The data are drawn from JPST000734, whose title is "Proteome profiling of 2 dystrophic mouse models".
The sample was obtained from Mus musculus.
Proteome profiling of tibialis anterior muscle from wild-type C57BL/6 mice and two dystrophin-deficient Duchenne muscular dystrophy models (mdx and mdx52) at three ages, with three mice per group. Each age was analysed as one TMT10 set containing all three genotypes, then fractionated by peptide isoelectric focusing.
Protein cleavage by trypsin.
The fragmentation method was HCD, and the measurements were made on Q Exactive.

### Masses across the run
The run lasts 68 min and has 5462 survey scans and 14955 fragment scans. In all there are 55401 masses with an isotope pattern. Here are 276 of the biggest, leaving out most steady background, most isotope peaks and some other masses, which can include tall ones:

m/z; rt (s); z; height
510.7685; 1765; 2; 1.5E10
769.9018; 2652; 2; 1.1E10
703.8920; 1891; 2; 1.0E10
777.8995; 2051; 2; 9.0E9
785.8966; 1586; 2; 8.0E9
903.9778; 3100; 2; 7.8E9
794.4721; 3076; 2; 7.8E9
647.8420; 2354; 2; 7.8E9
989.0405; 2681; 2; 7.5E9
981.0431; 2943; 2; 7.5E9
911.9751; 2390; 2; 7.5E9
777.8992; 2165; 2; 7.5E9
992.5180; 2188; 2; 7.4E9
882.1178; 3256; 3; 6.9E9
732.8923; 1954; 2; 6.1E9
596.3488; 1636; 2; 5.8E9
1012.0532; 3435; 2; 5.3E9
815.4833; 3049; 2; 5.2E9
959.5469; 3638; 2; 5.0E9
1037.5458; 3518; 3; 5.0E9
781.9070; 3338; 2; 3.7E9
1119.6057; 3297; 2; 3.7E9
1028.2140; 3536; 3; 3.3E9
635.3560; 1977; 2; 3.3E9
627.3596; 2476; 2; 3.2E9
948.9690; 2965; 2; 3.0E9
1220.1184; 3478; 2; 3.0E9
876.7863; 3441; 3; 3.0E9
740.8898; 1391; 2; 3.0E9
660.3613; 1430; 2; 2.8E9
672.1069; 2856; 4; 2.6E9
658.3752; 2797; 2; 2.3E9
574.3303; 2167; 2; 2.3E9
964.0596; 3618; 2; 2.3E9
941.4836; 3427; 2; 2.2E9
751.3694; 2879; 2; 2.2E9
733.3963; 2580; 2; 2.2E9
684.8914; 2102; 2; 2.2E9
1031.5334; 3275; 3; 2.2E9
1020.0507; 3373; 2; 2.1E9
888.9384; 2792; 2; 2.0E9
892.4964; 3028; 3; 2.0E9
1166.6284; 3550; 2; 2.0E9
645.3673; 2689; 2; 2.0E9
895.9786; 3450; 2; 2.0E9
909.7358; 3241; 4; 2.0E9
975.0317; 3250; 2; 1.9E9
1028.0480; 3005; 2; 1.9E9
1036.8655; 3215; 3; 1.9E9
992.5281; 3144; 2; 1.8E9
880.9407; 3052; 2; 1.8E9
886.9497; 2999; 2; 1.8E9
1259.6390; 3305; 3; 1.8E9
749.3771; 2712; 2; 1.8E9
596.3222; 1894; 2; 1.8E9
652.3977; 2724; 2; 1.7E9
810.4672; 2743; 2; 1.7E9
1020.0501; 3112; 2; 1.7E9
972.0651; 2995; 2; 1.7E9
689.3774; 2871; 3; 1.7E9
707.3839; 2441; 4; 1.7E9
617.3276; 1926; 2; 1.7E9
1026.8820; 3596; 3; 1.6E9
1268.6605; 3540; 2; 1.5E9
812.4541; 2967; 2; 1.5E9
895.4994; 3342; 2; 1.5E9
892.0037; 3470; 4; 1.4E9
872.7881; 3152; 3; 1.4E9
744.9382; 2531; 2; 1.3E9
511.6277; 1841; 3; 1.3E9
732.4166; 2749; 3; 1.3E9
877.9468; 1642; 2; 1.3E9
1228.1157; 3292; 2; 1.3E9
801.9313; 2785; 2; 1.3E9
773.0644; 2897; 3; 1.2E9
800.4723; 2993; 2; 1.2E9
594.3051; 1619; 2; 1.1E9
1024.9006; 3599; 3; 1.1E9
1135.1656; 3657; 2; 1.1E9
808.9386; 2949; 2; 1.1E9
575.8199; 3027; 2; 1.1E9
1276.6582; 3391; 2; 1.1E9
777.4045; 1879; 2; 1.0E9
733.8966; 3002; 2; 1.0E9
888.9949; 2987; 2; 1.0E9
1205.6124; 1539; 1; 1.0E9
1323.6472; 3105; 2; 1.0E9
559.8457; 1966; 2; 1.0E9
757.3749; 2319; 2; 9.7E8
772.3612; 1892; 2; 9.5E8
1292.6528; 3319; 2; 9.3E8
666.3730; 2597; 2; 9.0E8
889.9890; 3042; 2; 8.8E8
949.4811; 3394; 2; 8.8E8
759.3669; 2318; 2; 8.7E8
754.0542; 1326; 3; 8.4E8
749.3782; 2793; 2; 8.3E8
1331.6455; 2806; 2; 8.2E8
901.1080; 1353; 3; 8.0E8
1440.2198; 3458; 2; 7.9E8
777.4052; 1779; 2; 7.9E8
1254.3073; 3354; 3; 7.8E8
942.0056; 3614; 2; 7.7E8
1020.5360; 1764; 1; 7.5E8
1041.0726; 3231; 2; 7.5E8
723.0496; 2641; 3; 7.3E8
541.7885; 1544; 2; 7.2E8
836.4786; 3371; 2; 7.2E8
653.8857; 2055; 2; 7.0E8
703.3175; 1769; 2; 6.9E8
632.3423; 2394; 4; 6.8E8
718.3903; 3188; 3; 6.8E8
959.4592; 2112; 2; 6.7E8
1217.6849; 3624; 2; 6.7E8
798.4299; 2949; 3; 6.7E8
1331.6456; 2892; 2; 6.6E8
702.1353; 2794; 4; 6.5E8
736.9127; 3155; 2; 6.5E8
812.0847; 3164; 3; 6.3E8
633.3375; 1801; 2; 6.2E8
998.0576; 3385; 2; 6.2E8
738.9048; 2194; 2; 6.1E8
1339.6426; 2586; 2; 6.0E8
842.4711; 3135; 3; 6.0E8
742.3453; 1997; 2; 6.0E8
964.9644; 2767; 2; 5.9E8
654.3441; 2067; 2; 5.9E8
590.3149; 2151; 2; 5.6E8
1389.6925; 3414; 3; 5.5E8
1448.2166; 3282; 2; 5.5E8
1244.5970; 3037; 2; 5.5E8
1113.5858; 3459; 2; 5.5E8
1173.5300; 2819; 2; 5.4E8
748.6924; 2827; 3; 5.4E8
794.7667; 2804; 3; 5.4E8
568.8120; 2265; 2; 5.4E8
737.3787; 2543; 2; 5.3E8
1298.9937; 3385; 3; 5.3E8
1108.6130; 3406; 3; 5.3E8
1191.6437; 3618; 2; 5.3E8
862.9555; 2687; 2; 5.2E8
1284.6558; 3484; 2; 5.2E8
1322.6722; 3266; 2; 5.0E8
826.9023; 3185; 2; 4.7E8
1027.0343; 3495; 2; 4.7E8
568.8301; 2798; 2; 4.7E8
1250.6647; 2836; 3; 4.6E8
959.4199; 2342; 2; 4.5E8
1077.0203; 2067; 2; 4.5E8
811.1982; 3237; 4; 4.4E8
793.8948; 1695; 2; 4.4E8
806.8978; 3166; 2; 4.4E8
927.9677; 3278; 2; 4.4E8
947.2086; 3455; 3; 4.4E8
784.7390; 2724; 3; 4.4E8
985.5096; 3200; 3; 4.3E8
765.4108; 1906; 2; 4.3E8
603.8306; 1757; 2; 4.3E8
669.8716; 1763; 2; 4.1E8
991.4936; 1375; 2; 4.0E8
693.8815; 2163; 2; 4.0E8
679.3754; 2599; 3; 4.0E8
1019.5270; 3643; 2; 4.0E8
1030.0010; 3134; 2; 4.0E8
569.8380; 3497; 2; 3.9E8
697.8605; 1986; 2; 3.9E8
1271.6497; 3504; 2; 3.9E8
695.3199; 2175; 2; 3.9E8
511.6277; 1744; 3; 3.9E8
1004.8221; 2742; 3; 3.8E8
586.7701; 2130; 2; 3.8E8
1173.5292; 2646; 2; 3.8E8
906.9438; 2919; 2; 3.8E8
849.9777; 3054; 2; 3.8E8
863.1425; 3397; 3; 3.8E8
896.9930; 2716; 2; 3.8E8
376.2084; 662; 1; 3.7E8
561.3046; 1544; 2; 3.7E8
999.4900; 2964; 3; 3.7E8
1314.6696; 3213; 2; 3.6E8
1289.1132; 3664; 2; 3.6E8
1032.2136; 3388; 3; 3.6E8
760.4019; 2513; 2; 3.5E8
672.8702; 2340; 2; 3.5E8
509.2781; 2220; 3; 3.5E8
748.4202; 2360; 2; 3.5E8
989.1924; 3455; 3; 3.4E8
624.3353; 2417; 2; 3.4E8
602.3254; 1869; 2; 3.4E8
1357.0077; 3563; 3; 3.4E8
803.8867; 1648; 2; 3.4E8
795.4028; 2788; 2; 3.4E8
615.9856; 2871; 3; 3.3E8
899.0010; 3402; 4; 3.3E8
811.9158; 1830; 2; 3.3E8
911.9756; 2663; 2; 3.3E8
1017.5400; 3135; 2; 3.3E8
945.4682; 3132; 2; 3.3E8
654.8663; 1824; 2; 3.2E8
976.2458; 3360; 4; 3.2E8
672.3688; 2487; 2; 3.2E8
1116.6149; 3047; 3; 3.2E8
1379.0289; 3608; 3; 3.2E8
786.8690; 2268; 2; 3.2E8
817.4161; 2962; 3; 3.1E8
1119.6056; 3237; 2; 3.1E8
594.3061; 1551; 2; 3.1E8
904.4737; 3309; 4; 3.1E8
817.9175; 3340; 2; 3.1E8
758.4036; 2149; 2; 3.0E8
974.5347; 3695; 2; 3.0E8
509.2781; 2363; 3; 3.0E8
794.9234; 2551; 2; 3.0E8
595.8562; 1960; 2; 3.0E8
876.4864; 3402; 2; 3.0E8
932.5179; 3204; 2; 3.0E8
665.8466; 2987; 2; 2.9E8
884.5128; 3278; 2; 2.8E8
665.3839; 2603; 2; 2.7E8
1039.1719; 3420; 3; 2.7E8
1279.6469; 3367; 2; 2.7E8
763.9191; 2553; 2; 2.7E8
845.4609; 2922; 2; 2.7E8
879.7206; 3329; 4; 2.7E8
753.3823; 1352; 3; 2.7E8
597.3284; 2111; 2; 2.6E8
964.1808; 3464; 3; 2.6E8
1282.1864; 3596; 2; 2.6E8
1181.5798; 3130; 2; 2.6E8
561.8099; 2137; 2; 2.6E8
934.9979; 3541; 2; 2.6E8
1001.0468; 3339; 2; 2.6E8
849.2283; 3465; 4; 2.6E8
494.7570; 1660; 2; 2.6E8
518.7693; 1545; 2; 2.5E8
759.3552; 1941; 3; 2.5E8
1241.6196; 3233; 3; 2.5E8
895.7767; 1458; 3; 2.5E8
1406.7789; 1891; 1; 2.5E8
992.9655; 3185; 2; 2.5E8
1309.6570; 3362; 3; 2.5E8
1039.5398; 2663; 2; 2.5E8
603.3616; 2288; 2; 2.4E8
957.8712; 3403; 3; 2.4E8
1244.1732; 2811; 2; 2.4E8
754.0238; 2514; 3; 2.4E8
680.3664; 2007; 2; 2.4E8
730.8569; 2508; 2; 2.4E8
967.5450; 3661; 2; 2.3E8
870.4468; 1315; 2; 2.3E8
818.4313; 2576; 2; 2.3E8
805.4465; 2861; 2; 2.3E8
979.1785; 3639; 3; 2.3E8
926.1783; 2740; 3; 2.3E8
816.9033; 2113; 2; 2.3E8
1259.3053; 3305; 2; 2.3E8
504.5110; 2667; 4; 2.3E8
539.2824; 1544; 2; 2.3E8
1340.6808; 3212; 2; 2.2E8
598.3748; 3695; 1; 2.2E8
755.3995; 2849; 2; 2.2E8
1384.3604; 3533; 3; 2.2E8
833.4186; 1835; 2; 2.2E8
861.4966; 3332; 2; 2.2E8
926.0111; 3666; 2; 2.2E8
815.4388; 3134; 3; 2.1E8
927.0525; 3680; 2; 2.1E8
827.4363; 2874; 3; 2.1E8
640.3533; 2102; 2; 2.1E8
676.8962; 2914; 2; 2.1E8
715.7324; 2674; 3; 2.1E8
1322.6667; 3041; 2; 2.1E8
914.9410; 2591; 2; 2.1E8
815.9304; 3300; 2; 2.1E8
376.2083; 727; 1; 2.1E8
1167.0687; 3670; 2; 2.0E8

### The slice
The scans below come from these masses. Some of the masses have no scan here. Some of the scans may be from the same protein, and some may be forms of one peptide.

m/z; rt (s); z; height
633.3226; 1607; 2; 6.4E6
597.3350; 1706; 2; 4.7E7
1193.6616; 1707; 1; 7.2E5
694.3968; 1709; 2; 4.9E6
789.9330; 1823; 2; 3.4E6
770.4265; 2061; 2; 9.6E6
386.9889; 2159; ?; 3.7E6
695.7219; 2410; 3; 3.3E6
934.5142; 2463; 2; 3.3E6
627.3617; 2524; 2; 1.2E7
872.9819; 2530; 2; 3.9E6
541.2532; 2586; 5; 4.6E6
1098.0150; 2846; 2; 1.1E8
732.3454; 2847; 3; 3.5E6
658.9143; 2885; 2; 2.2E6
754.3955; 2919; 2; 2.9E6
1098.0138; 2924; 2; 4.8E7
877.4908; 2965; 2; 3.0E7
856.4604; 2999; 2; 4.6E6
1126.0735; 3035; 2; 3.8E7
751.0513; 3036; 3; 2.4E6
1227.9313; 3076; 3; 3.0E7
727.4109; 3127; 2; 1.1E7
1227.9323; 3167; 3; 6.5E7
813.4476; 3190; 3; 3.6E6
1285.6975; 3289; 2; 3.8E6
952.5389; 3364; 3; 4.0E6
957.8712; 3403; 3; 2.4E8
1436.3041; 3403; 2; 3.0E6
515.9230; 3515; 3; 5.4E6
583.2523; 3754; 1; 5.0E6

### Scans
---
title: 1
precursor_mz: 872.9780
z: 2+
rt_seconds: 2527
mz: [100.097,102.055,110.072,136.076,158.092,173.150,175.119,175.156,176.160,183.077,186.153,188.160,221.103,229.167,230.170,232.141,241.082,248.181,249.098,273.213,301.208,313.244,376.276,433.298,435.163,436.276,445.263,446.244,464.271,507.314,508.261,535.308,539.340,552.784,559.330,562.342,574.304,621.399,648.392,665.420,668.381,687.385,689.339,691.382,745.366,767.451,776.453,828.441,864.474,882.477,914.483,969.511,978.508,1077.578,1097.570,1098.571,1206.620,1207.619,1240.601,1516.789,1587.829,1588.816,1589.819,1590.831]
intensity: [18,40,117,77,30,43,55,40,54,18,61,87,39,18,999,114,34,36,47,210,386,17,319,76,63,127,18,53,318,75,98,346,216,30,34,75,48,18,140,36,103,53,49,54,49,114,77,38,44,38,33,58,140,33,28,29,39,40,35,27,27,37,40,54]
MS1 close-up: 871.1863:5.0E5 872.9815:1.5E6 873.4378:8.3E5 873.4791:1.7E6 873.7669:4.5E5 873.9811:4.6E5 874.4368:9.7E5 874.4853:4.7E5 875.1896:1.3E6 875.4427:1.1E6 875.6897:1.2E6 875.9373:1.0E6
Best hit: [+229.1629]-AYALQSDVEYK[+229.1629]
Posterior probability: 99%
Interpreted peaks: 102.055: imm. E; 136.076: imm. Y; 230.170: cleaved tag; 273.213: a1; 301.208: b1; 376.276: y1; 436.276: a2; 464.271: b2; 507.314: a3; 535.308: b3; 539.340: y2; 648.392: b4; 668.381: y3; 767.451: y4; 776.453: b5; 864.474: parent-NH3^2; 882.477: y5; 969.511: y6; 978.508: b7; 1077.578: b8; 1097.570: y7; 1098.571: y7 isotope; 1206.620: b9; 1207.619: b9 isotope

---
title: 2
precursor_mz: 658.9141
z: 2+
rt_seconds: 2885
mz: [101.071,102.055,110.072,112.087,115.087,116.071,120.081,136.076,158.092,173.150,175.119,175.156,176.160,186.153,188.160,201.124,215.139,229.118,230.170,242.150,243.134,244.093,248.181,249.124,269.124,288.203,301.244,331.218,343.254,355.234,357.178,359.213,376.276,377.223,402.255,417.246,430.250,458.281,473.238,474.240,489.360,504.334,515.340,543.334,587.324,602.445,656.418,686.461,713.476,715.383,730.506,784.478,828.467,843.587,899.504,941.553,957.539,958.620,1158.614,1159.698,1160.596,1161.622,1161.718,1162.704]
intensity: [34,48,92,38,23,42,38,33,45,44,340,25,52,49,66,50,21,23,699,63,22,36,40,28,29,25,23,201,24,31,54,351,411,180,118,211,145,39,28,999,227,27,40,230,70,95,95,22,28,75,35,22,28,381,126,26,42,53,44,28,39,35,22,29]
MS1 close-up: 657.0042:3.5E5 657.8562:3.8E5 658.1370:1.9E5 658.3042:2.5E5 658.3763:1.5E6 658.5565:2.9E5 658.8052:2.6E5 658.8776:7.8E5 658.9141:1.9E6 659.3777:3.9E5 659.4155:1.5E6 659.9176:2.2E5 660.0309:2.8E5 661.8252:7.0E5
Best hit: [+229.1629]-EDLQILK[+229.1629]
Posterior probability: 90%
Other possibilities: [+229.1629]-EDIQLLK[+229.1629] (10%)
Leucine and isoleucine cannot be told apart here.
Interpreted peaks for the first candidate: 101.071: imm. Q; 102.055: imm. E; 201.124: internal DL-CO; 229.118: internal DL; 230.170: cleaved tag; 242.150: internal LQ; 331.218: a1; 355.234: internal LQI; 357.178: internal DLQ; 359.213: b1; 376.276: y1; 474.240: b2; 489.360: y2; 587.324: b3; 602.445: y3; 713.476: y4-NH3; 715.383: b4; 730.506: y4; 828.467: b5; 843.587: y5; 941.553: b6; 958.620: y6
Probably mixed in: [+229.1629]-EALIQDLER, 2+, precursor 658.38. Ions: 175.119: y1; 417.246: y3; 430.250: b2; 543.334: b3; 656.418: b4; 784.478: b5; 899.504: b6; 957.539: y8

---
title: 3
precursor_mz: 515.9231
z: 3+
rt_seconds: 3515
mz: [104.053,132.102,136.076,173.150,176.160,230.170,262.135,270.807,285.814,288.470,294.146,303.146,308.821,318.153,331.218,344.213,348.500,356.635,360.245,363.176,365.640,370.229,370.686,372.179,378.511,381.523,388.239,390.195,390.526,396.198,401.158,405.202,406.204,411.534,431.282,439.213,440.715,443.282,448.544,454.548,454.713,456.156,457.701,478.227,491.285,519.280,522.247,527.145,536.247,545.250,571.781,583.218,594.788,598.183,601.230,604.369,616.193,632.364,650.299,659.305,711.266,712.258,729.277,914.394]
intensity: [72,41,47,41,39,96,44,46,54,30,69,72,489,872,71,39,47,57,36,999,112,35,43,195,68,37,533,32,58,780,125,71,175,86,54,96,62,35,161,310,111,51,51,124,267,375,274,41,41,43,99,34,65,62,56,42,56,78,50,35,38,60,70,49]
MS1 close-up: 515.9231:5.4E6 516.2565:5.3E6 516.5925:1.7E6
Best hit: [+229.1629]-TGMLPANYVEAI with a calcium ion in place of two protons (+37.947 Da) (unlocalised)
Posterior probability: 40%
Interpreted peaks: 104.053: imm. M; 132.102: y1; 136.076: imm. Y; 230.170: cleaved tag; 331.218: b1; 360.245: a2; 370.229: b2-H2O; 388.239: b2; 491.285: a3; 519.280: b3; 604.369: a4; 632.364: b4; 729.277: y6-NH3; 914.394: y8

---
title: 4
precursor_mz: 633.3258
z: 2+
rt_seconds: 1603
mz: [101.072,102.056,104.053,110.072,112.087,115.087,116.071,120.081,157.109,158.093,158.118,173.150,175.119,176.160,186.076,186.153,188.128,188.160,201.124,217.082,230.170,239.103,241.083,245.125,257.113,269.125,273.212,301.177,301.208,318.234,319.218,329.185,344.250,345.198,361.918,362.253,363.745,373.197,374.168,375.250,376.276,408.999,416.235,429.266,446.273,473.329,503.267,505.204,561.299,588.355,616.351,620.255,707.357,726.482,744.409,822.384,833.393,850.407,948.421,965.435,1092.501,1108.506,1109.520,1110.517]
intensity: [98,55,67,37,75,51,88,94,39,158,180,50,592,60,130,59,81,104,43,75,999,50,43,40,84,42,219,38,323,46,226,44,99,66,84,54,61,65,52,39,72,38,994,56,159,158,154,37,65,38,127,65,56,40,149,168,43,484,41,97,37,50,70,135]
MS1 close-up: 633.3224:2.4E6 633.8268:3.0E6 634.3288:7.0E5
Best hit: [+229.1629]-AN[+0.9840]SLQMSER
Posterior probability: 90%
Interpreted peaks: 101.072: imm. Q; 102.056: imm. E; 104.053: imm. M; 112.087: imm. R-NH3; 157.109: y1-H2O; 158.093: y1-NH3; 175.119: y1; 201.124: internal SL; 217.082: internal SE; 230.170: cleaved tag; 273.212: a1; 301.208: b1; 374.168: y3-NH3; 416.235: b2; 503.267: b3; 505.204: y4-NH3; 588.355: a4; 616.351: b4; 744.409: b5; 850.407: y7; 965.435: y8

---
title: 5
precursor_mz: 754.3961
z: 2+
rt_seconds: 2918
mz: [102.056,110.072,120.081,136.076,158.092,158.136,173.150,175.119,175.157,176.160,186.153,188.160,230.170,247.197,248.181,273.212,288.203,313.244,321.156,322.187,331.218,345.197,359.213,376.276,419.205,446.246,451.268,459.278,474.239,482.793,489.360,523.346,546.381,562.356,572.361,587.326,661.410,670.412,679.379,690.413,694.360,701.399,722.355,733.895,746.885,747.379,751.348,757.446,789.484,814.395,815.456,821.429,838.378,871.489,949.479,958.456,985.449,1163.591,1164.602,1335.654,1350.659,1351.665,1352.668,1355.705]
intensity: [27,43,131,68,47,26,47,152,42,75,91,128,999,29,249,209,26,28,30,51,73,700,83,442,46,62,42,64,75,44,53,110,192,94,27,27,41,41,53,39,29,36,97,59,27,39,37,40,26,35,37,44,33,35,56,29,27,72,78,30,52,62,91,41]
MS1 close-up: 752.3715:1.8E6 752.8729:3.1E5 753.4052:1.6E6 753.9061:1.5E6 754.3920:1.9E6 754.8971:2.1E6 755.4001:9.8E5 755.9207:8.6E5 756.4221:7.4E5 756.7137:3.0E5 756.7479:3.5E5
Best hit: [+229.1629]-DEYNSFFK[+229.1629]
Posterior probability: 99%
Interpreted peaks: 102.056: imm. E; 120.081: imm. F; 136.076: imm. Y; 230.170: cleaved tag; 345.197: b1; 376.276: y1; 446.246: a2; 474.239: b2; 523.346: y2; 670.412: y3; 751.348: b4; 757.446: y4; 838.378: b5; 871.489: y5; 985.449: b6; 1163.591: y7; 1164.602: y7 isotope

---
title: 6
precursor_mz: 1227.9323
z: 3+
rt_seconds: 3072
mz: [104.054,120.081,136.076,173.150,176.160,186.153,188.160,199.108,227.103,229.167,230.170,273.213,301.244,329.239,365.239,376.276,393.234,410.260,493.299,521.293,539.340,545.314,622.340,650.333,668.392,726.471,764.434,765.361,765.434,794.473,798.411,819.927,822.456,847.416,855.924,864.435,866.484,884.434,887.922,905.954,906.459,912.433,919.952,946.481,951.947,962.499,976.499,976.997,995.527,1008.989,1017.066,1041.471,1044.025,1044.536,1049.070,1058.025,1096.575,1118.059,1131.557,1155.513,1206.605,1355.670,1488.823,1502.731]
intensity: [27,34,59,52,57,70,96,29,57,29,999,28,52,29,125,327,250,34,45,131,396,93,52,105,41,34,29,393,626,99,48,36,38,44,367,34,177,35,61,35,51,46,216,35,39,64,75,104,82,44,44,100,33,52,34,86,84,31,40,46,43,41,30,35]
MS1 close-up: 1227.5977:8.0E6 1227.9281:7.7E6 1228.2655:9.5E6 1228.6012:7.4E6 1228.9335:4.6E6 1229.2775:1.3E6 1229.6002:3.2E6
Best hit: [+229.1629]-YQEDFENM[+15.9949]K[+229.1629]DQIYFMQTETPEYK[+229.1629] as its M+1 isotope
Posterior probability: 98%
Interpreted peaks: 104.054: imm. M; 120.081: imm. F; 136.076: imm. Y; 199.108: internal TP; 227.103: internal PE; 230.170: cleaved tag; 365.239: a1; 376.276: y1; 393.234: b1; 493.299: a2; 521.293: b2; 539.340: y2; 622.340: a3; 650.333: b3; 765.361: b4; 765.434: y4; 866.484: y5; 884.434: a5; 887.922: b10^2; 912.433: b5; 951.947: b11^2; 995.527: y6; 1041.471: b6; 1096.575: y7; 1155.513: b7; 1355.670: y9; 1502.731: y10

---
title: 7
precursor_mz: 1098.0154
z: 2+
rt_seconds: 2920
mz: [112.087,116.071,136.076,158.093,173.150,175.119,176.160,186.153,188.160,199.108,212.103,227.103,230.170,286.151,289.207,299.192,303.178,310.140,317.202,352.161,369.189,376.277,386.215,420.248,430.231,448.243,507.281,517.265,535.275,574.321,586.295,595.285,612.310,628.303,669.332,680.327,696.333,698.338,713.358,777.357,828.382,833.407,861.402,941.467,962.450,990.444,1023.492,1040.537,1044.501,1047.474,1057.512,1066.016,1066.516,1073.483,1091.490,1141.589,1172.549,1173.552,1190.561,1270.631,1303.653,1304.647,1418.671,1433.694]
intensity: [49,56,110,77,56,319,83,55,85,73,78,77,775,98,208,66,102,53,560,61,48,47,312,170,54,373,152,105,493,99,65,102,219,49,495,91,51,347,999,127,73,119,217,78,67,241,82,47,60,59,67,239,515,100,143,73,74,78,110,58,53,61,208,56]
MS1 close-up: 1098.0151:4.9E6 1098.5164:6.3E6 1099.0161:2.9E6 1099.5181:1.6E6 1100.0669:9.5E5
Best hit: [+229.1629]-SMSYYETVLDTPEM[+15.9949]QR
Posterior probability: 99%
Interpreted peaks: 112.087: imm. R-NH3; 136.076: imm. Y; 158.093: y1-NH3; 175.119: y1; 199.108: internal TP; 227.103: internal PE; 230.170: cleaved tag; 286.151: y2-NH3; 289.207: a1; 303.178: y2; 317.202: b1; 386.215: y3-CH4SO; 420.248: a2; 430.231: b2-H2O; 448.243: b2; 507.281: a3; 517.265: b3-H2O; 535.275: b3; 612.310: y5-CH4SO; 680.327: b4-H2O; 698.338: b4; 713.358: y6-CH4SO; 777.357: y6; 828.382: y7-CH4SO; 833.407: a5; 861.402: b5; 941.467: y8-CH4SO; 962.450: a6; 990.444: b6; 1040.537: y9-CH4SO; 1066.016: parent-CH4SO^2; 1066.516: parent-CH4SO^2 isotope; 1073.483: b7-H2O; 1091.490: b7; 1141.589: y10-CH4SO; 1172.549: b8-H2O; 1173.552: b8-H2O isotope; 1190.561: b8; 1270.631: y11-CH4SO; 1303.653: b9; 1304.647: b9 isotope; 1418.671: b10; 1433.694: y12-CH4SO

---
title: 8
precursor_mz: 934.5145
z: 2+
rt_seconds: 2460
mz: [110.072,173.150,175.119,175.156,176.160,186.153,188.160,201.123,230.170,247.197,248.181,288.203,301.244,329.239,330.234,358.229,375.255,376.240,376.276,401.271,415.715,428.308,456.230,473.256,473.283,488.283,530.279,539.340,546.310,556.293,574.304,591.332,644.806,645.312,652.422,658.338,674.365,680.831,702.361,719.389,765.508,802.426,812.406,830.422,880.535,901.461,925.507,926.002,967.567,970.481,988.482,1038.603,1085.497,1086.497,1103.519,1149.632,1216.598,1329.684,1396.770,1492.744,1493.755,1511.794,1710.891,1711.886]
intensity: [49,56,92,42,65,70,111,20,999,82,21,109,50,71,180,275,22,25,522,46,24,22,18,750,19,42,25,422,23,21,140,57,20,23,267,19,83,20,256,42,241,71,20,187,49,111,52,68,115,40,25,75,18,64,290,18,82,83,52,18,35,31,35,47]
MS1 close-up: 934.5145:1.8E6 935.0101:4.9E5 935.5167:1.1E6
Best hit: [+229.1629]-QN[+0.9840]TQQASDILYK[+229.1629]
Posterior probability: 99%
Interpreted peaks: 230.170: cleaved tag; 330.234: a1; 358.229: b1; 376.276: y1; 456.230: b2-NH3; 473.256: b2; 539.340: y2; 546.310: a3; 556.293: b3-H2O; 574.304: b3; 652.422: y3; 674.365: a4; 702.361: b4; 765.508: y4; 802.426: a5; 812.406: b5-H2O; 830.422: b5; 880.535: y5; 901.461: b6; 925.507: parent-H2O^2; 926.002: parent-NH3^2; 967.567: y6; 970.481: b7-H2O; 988.482: b7; 1038.603: y7; 1085.497: b8-H2O; 1086.497: b8-NH3; 1103.519: b8; 1149.632: y8-NH3; 1216.598: b9; 1329.684: b10; 1492.744: b11

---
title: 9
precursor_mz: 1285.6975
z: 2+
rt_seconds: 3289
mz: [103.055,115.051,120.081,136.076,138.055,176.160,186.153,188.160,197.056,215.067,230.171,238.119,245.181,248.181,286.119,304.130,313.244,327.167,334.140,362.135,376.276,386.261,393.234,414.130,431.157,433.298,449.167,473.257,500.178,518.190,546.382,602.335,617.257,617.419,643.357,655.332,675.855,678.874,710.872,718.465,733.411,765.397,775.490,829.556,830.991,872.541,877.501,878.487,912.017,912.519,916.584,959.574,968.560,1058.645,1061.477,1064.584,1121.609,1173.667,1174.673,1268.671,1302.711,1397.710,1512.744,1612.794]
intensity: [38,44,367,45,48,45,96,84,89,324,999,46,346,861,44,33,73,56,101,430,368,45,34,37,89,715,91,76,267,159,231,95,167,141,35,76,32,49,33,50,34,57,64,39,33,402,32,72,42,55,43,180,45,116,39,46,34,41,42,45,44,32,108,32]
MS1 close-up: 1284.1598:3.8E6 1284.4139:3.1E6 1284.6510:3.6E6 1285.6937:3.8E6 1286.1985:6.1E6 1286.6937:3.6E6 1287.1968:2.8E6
Best hit: [+229.1629]-NFSSVLYK[+100.0160]EDVSPGTAIGK[+229.1629]
Posterior probability: 90%
Interpreted peaks: 120.081: imm. F; 136.076: imm. Y; 230.171: cleaved tag; 327.167: internal PGTA; 376.276: y1; 433.298: y2; 546.382: y3; 617.419: y4; 718.465: y5; 775.490: y6; 872.541: y7; 877.501: b6; 959.574: y8; 1058.645: y9; 1173.667: y10; 1174.673: y10 isotope; 1268.671: b8; 1302.711: y11; 1397.710: b9; 1512.744: b10

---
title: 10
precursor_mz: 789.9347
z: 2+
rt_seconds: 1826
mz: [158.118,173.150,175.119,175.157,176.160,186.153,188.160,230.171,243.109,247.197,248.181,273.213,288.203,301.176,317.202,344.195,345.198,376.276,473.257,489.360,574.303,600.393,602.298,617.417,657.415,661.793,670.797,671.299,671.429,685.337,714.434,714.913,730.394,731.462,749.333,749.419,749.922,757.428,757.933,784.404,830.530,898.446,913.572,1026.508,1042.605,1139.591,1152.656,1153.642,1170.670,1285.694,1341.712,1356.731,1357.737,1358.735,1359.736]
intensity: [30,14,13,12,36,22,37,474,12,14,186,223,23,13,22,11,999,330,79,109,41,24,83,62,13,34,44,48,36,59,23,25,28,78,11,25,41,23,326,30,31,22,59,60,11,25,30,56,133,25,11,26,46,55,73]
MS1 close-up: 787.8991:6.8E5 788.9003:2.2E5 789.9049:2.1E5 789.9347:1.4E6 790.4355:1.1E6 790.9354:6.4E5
Best hit: [+229.1629]-N[+0.9840]QEM[+15.9949]VNQIK[+229.1629]
Posterior probability: 99%
Interpreted peaks: 230.171: cleaved tag; 243.109: internal NQ; 317.202: a1; 345.198: b1; 376.276: y1; 473.257: b2; 489.360: y2; 574.303: a3; 600.393: y3-NH3; 602.298: b3; 617.417: y3; 685.337: b4-CH4SO; 714.434: y4-NH3; 731.462: y4; 749.333: b4; 757.933: parent-CH4SO^2; 784.404: b5-CH4SO; 830.530: y5; 898.446: b6-CH4SO; 913.572: y6-CH4SO; 1026.508: b7-CH4SO; 1042.605: y7-CH4SO; 1139.591: b8-CH4SO; 1170.670: y8-CH4SO

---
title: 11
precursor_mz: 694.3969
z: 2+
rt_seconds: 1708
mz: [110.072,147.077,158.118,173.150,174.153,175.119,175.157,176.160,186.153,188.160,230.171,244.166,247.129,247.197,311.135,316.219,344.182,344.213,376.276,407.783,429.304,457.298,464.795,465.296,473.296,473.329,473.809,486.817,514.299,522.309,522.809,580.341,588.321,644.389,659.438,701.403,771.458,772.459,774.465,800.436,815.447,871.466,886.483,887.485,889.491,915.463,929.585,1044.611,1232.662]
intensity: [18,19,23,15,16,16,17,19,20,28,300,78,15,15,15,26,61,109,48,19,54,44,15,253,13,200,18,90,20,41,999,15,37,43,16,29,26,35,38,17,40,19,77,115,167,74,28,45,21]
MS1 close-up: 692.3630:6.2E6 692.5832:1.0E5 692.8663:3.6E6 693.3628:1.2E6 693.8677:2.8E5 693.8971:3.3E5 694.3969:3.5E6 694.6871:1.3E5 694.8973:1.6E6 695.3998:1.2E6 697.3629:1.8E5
Best hit: [+229.1629]-NIK[+100.0160]DDPK[+229.1629]
Posterior probability: 90%
Interpreted peaks: 230.171: cleaved tag; 316.219: a1; 344.213: b1; 376.276: y1; 429.304: a2; 457.298: b2; 473.329: y2; 800.436: b4; 915.463: b5

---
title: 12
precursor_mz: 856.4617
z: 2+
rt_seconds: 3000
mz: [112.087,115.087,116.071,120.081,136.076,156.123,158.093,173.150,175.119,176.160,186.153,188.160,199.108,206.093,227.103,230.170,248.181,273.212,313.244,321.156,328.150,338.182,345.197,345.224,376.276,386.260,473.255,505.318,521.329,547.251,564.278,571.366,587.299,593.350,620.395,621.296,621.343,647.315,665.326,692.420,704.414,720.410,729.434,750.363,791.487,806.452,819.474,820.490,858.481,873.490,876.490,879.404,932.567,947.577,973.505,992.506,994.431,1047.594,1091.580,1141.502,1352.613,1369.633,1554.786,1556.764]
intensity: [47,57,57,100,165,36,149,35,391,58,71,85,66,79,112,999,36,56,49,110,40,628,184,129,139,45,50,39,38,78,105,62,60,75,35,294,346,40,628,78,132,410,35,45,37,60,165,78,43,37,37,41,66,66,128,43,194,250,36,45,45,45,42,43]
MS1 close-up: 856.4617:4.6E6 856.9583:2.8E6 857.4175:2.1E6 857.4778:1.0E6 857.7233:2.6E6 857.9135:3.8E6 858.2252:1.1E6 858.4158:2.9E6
Best hit: [+229.1629]-YK[+100.0160]VVLDTPEYR
Posterior probability: 90%
Interpreted peaks: 112.087: imm. R-NH3; 136.076: imm. Y; 158.093: y1-NH3; 175.119: y1; 199.108: internal TP; 227.103: internal PE; 230.170: cleaved tag; 321.156: y2-NH3; 328.150: internal TPE; 338.182: y2; 547.251: y4-NH3; 564.278: y4; 593.350: a2; 621.343: b2; 647.315: y5-H2O; 665.326: y5; 692.420: a3; 720.410: b3; 932.567: b5; 992.506: y8; 1047.594: b6; 1091.580: y9

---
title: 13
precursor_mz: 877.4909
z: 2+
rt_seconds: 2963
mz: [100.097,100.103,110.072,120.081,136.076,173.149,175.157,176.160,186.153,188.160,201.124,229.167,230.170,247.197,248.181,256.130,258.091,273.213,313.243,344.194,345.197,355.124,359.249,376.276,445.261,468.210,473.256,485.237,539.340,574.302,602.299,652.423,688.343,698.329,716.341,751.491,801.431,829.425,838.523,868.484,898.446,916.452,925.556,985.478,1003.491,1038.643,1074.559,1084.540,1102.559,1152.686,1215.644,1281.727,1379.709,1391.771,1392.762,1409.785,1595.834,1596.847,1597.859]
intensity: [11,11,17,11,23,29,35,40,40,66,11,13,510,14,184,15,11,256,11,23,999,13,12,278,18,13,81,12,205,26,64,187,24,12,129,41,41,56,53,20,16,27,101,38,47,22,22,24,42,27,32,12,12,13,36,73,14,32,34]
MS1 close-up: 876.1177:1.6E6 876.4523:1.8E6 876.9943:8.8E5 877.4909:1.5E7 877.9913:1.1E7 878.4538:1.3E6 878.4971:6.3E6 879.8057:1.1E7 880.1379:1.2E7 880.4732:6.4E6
Best hit: [+229.1629]-N[+0.9840]QENISSVLYK[+229.1629]
Posterior probability: 50%
Other possibilities: [+229.1629]-N[+0.9840]QENLSSVLYK[+229.1629] (50%)
Leucine and isoleucine cannot be told apart here.
Interpreted peaks for the first candidate: 136.076: imm. Y; 201.124: internal IS; 230.170: cleaved tag; 345.197: b1; 359.249: y1-NH3; 376.276: y1; 445.261: a2; 473.256: b2; 485.237: internal QENI; 539.340: y2; 574.302: a3; 602.299: b3; 652.423: y3; 688.343: a4; 698.329: b4-H2O; 716.341: b4; 751.491: y4; 801.431: a5; 829.425: b5; 838.523: y5; 868.484: parent-H2O^2; 898.446: b6-H2O; 916.452: b6; 925.556: y6; 985.478: b7-H2O; 1003.491: b7; 1038.643: y7; 1074.559: a8; 1084.540: b8-H2O; 1102.559: b8; 1152.686: y8; 1215.644: b9; 1281.727: y9; 1391.771: y10-H2O; 1392.762: y10-NH3; 1409.785: y10

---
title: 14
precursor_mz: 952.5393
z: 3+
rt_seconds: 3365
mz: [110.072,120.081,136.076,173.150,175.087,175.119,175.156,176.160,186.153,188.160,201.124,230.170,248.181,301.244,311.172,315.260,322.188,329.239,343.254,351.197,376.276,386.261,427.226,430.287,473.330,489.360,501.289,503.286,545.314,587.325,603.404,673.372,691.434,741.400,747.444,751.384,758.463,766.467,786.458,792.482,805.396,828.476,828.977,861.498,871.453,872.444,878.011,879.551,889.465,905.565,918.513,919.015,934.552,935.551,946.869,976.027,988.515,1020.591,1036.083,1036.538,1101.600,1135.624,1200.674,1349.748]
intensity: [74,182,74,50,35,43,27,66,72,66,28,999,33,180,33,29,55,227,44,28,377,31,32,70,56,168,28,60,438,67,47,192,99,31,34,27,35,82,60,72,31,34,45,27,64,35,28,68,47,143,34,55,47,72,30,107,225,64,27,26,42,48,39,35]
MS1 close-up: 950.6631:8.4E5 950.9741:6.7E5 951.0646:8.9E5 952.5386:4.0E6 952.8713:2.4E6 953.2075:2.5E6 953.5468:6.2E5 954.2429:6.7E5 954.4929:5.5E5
Best hit: [+229.1629]-VTDQISDIVYK[+229.1629]DDLTW[+15.9949]LK[+229.1629]
Posterior probability: 90%
Interpreted peaks: 136.076: imm. Y; 201.124: internal IS; 230.170: cleaved tag; 301.244: a1; 329.239: b1; 376.276: y1; 430.287: b2; 489.360: y2; 545.314: b3; 673.372: b4; 691.434: y3; 751.384: internal YK[+229.1629]DD; 758.463: a5; 786.458: b5; 792.482: y4; 828.476: y9^2; 828.977: y9^2 isotope; 878.011: y10^2; 905.565: y5; 918.513: b12^2; 919.015: b12^2 isotope; 934.552: y11^2; 946.869: parent-NH3^3; 976.027: b13^2; 988.515: b7; 1020.591: y6; 1101.600: b8; 1135.624: y7; 1200.674: b9

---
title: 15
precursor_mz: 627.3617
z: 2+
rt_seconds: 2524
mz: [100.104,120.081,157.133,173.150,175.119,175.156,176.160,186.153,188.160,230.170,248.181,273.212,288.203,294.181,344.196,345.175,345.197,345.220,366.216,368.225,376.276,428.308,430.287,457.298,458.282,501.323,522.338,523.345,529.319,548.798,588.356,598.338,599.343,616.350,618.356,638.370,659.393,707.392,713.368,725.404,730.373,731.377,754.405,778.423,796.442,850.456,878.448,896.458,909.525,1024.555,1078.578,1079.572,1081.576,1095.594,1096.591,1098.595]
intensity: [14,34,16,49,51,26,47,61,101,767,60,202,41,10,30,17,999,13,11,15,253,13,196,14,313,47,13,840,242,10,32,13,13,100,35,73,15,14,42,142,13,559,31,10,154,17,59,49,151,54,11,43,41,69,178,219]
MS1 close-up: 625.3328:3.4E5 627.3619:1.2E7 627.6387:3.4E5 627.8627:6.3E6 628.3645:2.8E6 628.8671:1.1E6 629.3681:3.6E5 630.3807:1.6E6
Best hit: [+229.1629]-DIASDFK[+229.1629]
Posterior probability: 99%
Interpreted peaks: 120.081: imm. F; 230.170: cleaved tag; 345.197: b1; 376.276: y1; 430.287: a2; 458.282: b2; 501.323: a3; 523.345: y2; 529.319: b3; 588.356: a4; 598.338: b4-H2O; 616.350: b4; 618.356: parent-H2O^2; 638.370: y3; 707.392: y4-H2O; 713.368: b5-H2O; 725.404: y4; 731.377: b5; 778.423: y5-H2O; 796.442: y5; 850.456: a6; 878.448: b6; 909.525: y6

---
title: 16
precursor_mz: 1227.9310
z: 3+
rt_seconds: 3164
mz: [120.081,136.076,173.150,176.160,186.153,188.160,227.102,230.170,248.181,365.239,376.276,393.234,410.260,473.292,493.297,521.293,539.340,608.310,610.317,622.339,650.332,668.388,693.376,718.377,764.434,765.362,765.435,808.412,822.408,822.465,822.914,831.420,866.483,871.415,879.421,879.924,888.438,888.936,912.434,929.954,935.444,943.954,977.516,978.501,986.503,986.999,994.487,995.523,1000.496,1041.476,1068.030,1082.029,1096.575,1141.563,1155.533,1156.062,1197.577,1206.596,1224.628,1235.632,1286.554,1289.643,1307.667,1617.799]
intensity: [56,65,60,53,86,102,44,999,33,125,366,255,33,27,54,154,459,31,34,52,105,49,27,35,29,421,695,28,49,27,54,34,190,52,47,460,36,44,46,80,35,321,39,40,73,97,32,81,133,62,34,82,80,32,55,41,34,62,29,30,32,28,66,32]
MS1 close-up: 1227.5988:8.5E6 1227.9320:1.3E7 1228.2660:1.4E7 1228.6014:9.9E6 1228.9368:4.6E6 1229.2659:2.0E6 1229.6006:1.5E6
Best hit: [+229.1629]-YQEDFENMK[+229.1629]DQIYFM[+15.9949]QTETPEYK[+229.1629] as its M+1 isotope
Posterior probability: 99%
Interpreted peaks: 120.081: imm. F; 136.076: imm. Y; 227.102: internal PE; 230.170: cleaved tag; 365.239: a1; 376.276: y1; 393.234: b1; 473.292: internal K[+229.1629]D; 493.297: a2; 521.293: b2; 539.340: y2; 622.339: a3; 650.332: b3; 668.388: y3; 718.377: internal NMK[+229.1629]D; 765.362: b4; 765.435: y4; 822.408: b9^2; 822.914: b9^2 isotope; 866.483: y5; 871.415: b10-NH3^2; 879.924: b10^2; 888.936: y12-H2O^2; 912.434: b5; 935.444: b11-NH3^2; 943.954: b11^2; 977.516: y6-H2O; 978.501: y6-NH3; 995.523: y6; 1000.496: b12^2; 1041.476: b6; 1082.029: b13^2; 1096.575: y7; 1224.628: y8; 1286.554: b8; 1307.667: y9-CH4SO; 1617.799: y11-CH4SO

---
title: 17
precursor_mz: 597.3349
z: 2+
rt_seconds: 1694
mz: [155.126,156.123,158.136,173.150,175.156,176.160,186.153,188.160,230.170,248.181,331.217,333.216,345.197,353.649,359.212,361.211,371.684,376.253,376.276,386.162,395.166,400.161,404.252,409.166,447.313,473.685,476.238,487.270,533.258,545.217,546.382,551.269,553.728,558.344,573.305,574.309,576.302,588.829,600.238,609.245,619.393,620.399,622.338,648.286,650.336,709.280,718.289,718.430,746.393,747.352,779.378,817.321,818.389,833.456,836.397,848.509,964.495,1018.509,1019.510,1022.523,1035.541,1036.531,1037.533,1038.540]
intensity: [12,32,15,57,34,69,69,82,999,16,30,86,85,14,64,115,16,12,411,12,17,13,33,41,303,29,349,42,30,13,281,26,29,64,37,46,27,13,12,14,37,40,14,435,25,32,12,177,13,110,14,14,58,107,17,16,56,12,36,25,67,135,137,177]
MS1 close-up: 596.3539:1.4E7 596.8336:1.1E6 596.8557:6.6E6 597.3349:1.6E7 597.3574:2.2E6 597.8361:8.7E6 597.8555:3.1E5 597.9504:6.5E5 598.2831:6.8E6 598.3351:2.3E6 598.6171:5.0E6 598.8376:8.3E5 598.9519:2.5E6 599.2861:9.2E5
Best hit: [+229.1629]-MDGDVAK[+229.1629]
Posterior probability: 99%
Interpreted peaks: 230.170: cleaved tag; 333.216: a1; 361.211: b1; 376.276: y1; 447.313: y2; 476.238: b2; 533.258: b3; 546.382: y3; 648.286: b4; 718.430: y5; 747.352: b5; 818.389: b6; 833.456: y6

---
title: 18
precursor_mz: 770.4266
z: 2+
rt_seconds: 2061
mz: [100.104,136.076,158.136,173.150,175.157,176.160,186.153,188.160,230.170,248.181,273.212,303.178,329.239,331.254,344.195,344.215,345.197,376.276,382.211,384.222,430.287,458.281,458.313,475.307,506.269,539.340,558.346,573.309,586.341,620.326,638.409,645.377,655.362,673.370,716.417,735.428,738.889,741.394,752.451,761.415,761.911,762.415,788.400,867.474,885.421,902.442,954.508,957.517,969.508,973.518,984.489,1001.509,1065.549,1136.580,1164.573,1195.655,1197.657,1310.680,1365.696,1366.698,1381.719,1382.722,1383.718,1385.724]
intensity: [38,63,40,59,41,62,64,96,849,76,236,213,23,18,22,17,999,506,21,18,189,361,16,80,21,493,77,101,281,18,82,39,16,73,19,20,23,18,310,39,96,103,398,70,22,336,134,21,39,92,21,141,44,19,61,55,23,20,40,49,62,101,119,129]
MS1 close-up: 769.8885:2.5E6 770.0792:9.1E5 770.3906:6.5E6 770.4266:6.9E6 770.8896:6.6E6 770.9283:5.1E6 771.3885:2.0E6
Best hit: [+229.1629]-DLQSDNVYK[+229.1629]
Posterior probability: 99%
Interpreted peaks: 136.076: imm. Y; 230.170: cleaved tag; 345.197: b1; 376.276: y1; 430.287: a2; 458.281: b2; 539.340: y2; 558.346: a3; 586.341: b3; 638.409: y3; 645.377: a4; 655.362: b4-H2O; 673.370: b4; 735.428: y4-NH3; 752.451: y4; 761.415: parent-H2O^2; 761.911: parent-NH3^2; 762.415: parent-NH3^2 isotope; 788.400: b5; 867.474: y5; 885.421: b6-NH3; 902.442: b6; 954.508: y6; 973.518: a7; 984.489: b7-NH3; 1001.509: b7; 1065.549: y7-NH3; 1136.580: a8; 1164.573: b8; 1195.655: y8

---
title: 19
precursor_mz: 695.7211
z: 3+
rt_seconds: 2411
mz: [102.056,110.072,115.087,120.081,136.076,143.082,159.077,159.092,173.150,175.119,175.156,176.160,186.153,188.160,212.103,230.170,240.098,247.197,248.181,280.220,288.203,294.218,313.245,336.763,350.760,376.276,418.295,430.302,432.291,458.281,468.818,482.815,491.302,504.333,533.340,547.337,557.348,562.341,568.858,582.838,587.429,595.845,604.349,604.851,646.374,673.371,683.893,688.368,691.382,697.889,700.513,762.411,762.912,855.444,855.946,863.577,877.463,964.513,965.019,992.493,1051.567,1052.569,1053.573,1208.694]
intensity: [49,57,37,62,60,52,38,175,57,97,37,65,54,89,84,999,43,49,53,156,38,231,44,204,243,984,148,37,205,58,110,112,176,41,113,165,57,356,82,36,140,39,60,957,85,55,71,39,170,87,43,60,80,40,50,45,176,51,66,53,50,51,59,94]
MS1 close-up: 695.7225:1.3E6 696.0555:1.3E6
Best hit: [+229.1629]-K[+229.1629]LYTEDWEADK[+229.1629]
Posterior probability: 99%
Interpreted peaks: 102.056: imm. E; 136.076: imm. Y; 159.092: imm. W; 230.170: cleaved tag; 294.218: b1^2; 350.760: b2^2; 376.276: y1; 432.291: b3^2; 482.815: b4^2; 491.302: y2; 547.337: b5^2; 562.341: y3; 587.429: b1; 595.845: b6-H2O^2; 604.851: b6^2; 673.371: y4-H2O; 691.382: y4; 697.889: b7^2; 700.513: b2; 762.411: b8^2; 762.912: b8^2 isotope; 855.444: b10^2; 855.946: b10^2 isotope; 863.577: b3; 877.463: y5; 992.493: y6; 1208.694: b6

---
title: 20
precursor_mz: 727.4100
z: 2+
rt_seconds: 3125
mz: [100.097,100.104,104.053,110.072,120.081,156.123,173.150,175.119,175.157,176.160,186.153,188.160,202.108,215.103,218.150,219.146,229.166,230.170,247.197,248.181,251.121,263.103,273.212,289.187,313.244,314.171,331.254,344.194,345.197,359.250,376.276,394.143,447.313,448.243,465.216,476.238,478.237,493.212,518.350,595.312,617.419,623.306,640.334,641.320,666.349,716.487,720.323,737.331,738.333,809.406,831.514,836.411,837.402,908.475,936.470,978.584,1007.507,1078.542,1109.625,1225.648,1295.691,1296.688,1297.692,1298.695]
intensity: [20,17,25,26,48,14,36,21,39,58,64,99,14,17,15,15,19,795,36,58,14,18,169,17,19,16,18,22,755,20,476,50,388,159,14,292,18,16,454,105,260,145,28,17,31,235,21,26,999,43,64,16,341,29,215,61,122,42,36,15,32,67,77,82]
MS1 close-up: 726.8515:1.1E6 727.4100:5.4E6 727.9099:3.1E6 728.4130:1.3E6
Best hit: [+229.1629]-DMFDVVAAK[+229.1629]
Posterior probability: 99%
Interpreted peaks: 104.053: imm. M; 120.081: imm. F; 215.103: internal DV; 230.170: cleaved tag; 263.103: internal FD; 314.171: internal DVV; 345.197: b1; 359.250: y1-NH3; 376.276: y1; 394.143: internal MFD; 447.313: y2; 448.243: a2; 476.238: b2; 493.212: internal MFDV; 518.350: y3; 595.312: a3; 617.419: y4; 623.306: b3; 716.487: y5; 720.323: b4-H2O; 738.333: b4; 809.406: a5; 831.514: y6; 837.402: b5; 908.475: a6; 936.470: b6; 978.584: y7; 1007.507: b7; 1078.542: b8; 1109.625: y8

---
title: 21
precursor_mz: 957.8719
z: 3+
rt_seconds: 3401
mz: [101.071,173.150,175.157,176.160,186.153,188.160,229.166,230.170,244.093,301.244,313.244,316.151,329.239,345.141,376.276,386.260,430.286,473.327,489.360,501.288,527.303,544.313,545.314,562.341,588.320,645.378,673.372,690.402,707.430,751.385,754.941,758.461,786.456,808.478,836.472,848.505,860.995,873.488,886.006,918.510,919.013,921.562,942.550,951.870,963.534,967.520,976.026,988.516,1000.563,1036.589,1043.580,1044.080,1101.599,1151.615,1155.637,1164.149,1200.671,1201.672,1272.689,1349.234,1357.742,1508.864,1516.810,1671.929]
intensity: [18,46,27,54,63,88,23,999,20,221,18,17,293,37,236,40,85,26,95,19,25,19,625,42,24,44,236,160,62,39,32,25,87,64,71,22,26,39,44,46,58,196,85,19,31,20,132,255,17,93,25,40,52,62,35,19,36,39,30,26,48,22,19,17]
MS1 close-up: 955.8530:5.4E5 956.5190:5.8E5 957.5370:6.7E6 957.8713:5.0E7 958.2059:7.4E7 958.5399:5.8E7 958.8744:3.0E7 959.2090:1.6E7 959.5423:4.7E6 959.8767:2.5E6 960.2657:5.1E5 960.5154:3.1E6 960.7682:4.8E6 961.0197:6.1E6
Against scan 14, this peptide measures about 16.00 Da heavier. The peaks in common include that scan's b5, b7, b8, b9, b12^2, b13^2, y1 and y2. Shifted by that mass: that scan's y3 to 707.430, y4 to 808.478, y5 to 921.562, y6 to 1036.589, y7 to 1151.615.
Best hit: [+229.1629]-VTDQISDIVYK[+229.1629]DDLTW[+31.9898]LK[+229.1629]
Posterior probability: 90%
Interpreted peaks: 101.071: imm. Q; 230.170: cleaved tag; 244.093: internal DQ; 301.244: a1; 316.151: internal ISD; 329.239: b1; 345.141: internal TDQ; 376.276: y1; 430.286: b2; 489.360: y2; 527.303: b3-H2O; 545.314: b3; 588.320: internal K[+229.1629]DD; 645.378: a4; 673.372: b4; 690.402: y3-NH3; 707.430: y3; 751.385: internal YK[+229.1629]DD; 754.941: y8^2; 758.461: a5; 786.456: b5; 808.478: y4; 836.472: y9^2; 860.995: b11^2; 873.488: b6; 886.006: y10^2; 918.510: b12^2; 919.013: b12^2 isotope; 921.562: y5; 942.550: y11^2; 951.870: parent-H2O^3; 967.520: b13-NH3^2; 976.026: b13^2; 988.516: b7; 1036.589: y6; 1043.580: y13^2; 1044.080: y13^2 isotope; 1101.599: b8; 1151.615: y7; 1155.637: y15-NH3^2; 1164.149: y15^2; 1200.671: b9; 1201.672: b9 isotope; 1508.864: y8; 1671.929: y9

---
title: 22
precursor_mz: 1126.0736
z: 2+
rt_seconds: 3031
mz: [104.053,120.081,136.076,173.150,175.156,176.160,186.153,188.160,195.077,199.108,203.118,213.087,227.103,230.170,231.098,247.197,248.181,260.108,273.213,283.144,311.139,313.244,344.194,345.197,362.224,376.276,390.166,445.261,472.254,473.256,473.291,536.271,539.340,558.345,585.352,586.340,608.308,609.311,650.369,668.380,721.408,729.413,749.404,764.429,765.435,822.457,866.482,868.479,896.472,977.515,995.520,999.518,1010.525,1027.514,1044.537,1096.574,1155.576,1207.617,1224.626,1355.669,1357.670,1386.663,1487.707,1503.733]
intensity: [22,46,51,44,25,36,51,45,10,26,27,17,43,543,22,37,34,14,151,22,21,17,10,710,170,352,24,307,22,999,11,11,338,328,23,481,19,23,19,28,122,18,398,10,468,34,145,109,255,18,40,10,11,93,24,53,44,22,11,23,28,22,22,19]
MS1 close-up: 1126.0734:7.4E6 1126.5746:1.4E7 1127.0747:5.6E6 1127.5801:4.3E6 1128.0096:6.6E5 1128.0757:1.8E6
Best hit: [+229.1629]-DQIYFMQTETPEYK[+229.1629]
Posterior probability: 99%
Interpreted peaks: 104.053: imm. M; 120.081: imm. F; 136.076: imm. Y; 199.108: internal TP; 213.087: internal TE-H2O; 227.103: internal PE; 230.170: cleaved tag; 231.098: internal TE; 260.108: internal MQ; 283.144: internal YF-CO; 311.139: internal YF; 345.197: b1; 376.276: y1; 390.166: internal PEY; 445.261: a2; 473.256: b2; 539.340: y2; 558.345: a3; 586.340: b3; 650.369: y3-H2O; 668.380: y3; 721.408: a4; 749.404: b4; 765.435: y4; 866.482: y5; 868.479: a5; 896.472: b5; 977.515: y6-H2O; 995.520: y6; 999.518: a6; 1027.514: b6; 1096.574: y7; 1155.576: b7; 1224.626: y8; 1355.669: y9

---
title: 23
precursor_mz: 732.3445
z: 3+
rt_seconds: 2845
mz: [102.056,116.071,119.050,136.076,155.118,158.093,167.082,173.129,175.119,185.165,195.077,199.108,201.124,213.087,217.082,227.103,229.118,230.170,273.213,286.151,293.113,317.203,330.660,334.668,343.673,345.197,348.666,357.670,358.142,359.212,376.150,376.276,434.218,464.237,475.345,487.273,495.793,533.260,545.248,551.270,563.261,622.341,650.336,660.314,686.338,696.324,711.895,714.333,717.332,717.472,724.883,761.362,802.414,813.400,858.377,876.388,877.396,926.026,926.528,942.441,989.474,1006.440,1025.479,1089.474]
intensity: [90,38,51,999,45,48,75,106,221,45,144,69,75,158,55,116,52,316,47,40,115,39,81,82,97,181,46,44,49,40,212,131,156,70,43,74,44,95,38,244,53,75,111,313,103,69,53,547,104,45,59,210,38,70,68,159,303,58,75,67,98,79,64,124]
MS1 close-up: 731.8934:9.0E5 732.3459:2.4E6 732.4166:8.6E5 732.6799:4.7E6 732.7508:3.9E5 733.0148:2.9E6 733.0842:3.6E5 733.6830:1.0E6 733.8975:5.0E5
Best hit: [+229.1629]-SM[+15.9949]SYYETVLDTPEMQR
Posterior probability: 99%
Interpreted peaks: 102.056: imm. E; 136.076: imm. Y; 158.093: y1-NH3; 173.129: internal TV-CO; 175.119: y1; 199.108: internal TP; 201.124: internal TV; 217.082: internal DT; 227.103: internal PE; 229.118: internal LD; 230.170: cleaved tag; 286.151: y2-NH3; 293.113: internal YE; 317.203: b1; 330.660: y5^2; 358.142: internal PEM; 434.218: y3; 464.237: b2; 487.273: b3-CH4SO; 533.260: b3-H2O; 545.248: y4-H2O; 551.270: b3; 563.261: y4; 650.336: b4-CH4SO; 660.314: y5; 686.338: a4; 696.324: b4-H2O; 714.333: b4; 761.362: y6; 813.400: b5-CH4SO; 858.377: y7-H2O; 876.388: y7; 877.396: b5; 942.441: b6-CH4SO; 989.474: y8; 1006.440: b6; 1089.474: b7-H2O

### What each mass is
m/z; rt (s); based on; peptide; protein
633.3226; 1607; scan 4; [+229.1629]-AN[+0.9840]SLQMSER; Neb
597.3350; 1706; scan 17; [+229.1629]-MDGDVAK[+229.1629]; Neb
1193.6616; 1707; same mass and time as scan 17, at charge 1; [+229.1629]-MDGDVAK[+229.1629]; Neb
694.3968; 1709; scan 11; [+229.1629]-NIK[+100.0160]DDPK[+229.1629]; Neb
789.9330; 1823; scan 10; [+229.1629]-N[+0.9840]QEM[+15.9949]VNQIK[+229.1629]; Neb
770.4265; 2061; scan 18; [+229.1629]-DLQSDNVYK[+229.1629]; Neb
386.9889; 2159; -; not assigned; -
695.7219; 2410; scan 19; [+229.1629]-K[+229.1629]LYTEDWEADK[+229.1629]; Neb
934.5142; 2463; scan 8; [+229.1629]-QN[+0.9840]TQQASDILYK[+229.1629]; Neb
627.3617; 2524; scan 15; [+229.1629]-DIASDFK[+229.1629]; Neb
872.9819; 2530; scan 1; [+229.1629]-AYALQSDVEYK[+229.1629]; Neb
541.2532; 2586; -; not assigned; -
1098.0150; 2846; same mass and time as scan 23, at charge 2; [+229.1629]-SM[+15.9949]SYYETVLDTPEMQR; Neb
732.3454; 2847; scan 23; [+229.1629]-SM[+15.9949]SYYETVLDTPEMQR; Neb
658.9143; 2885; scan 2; [+229.1629]-EDLQILK[+229.1629]; Neb
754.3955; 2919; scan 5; [+229.1629]-DEYNSFFK[+229.1629]; Neb
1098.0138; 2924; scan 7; [+229.1629]-SMSYYETVLDTPEM[+15.9949]QR; Neb
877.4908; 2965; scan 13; [+229.1629]-N[+0.9840]QENISSVLYK[+229.1629] (I or L uncertain); Neb
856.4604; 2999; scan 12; [+229.1629]-YK[+100.0160]VVLDTPEYR; Neb
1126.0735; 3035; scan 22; [+229.1629]-DQIYFMQTETPEYK[+229.1629]; Neb
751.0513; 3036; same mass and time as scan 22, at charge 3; [+229.1629]-DQIYFMQTETPEYK[+229.1629]; Neb
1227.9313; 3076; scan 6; [+229.1629]-YQEDFENM[+15.9949]K[+229.1629]DQIYFMQTETPEYK[+229.1629] as its M+1 isotope; Neb
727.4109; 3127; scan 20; [+229.1629]-DMFDVVAAK[+229.1629]; Neb
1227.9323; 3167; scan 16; [+229.1629]-YQEDFENMK[+229.1629]DQIYFM[+15.9949]QTETPEYK[+229.1629] as its M+1 isotope; Neb
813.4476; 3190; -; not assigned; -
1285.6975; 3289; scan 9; [+229.1629]-NFSSVLYK[+100.0160]EDVSPGTAIGK[+229.1629]; Neb
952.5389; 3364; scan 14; [+229.1629]-VTDQISDIVYK[+229.1629]DDLTW[+15.9949]LK[+229.1629]; Neb
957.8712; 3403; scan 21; [+229.1629]-VTDQISDIVYK[+229.1629]DDLTW[+31.9898]LK[+229.1629]; Neb
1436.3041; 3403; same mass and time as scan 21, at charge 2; [+229.1629]-VTDQISDIVYK[+229.1629]DDLTW[+31.9898]LK[+229.1629]; Neb
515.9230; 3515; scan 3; [+229.1629]-TGMLPANYVEAI plus a calcium ion in place of two protons (+37.947 Da), site not determined (only a guess); Neb, if the peptide is right
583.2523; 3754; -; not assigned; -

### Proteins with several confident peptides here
- Scans 1, 2, 4, 5, 6, 7, 8, 9, 10, 11, 12, 13, 14, 15, 16, 17, 18, 19, 20, 21, 22 and 23: 19 peptides of Nebulin (Neb, A0A571BF58). These scans cover residues 134-140, 200-210, 307-329, 934-944, 1137-1145, 1246-1257, 1433-1440, 2296-2302, 2562-2568, 2643-2651, 4166-4174, 5104-5112, 5559-5576, 5817-5823, 5861-5871, 6850-6865, 6907-6925 and 7121-7131 of its 7523 residues. Scan 3 may belong here too.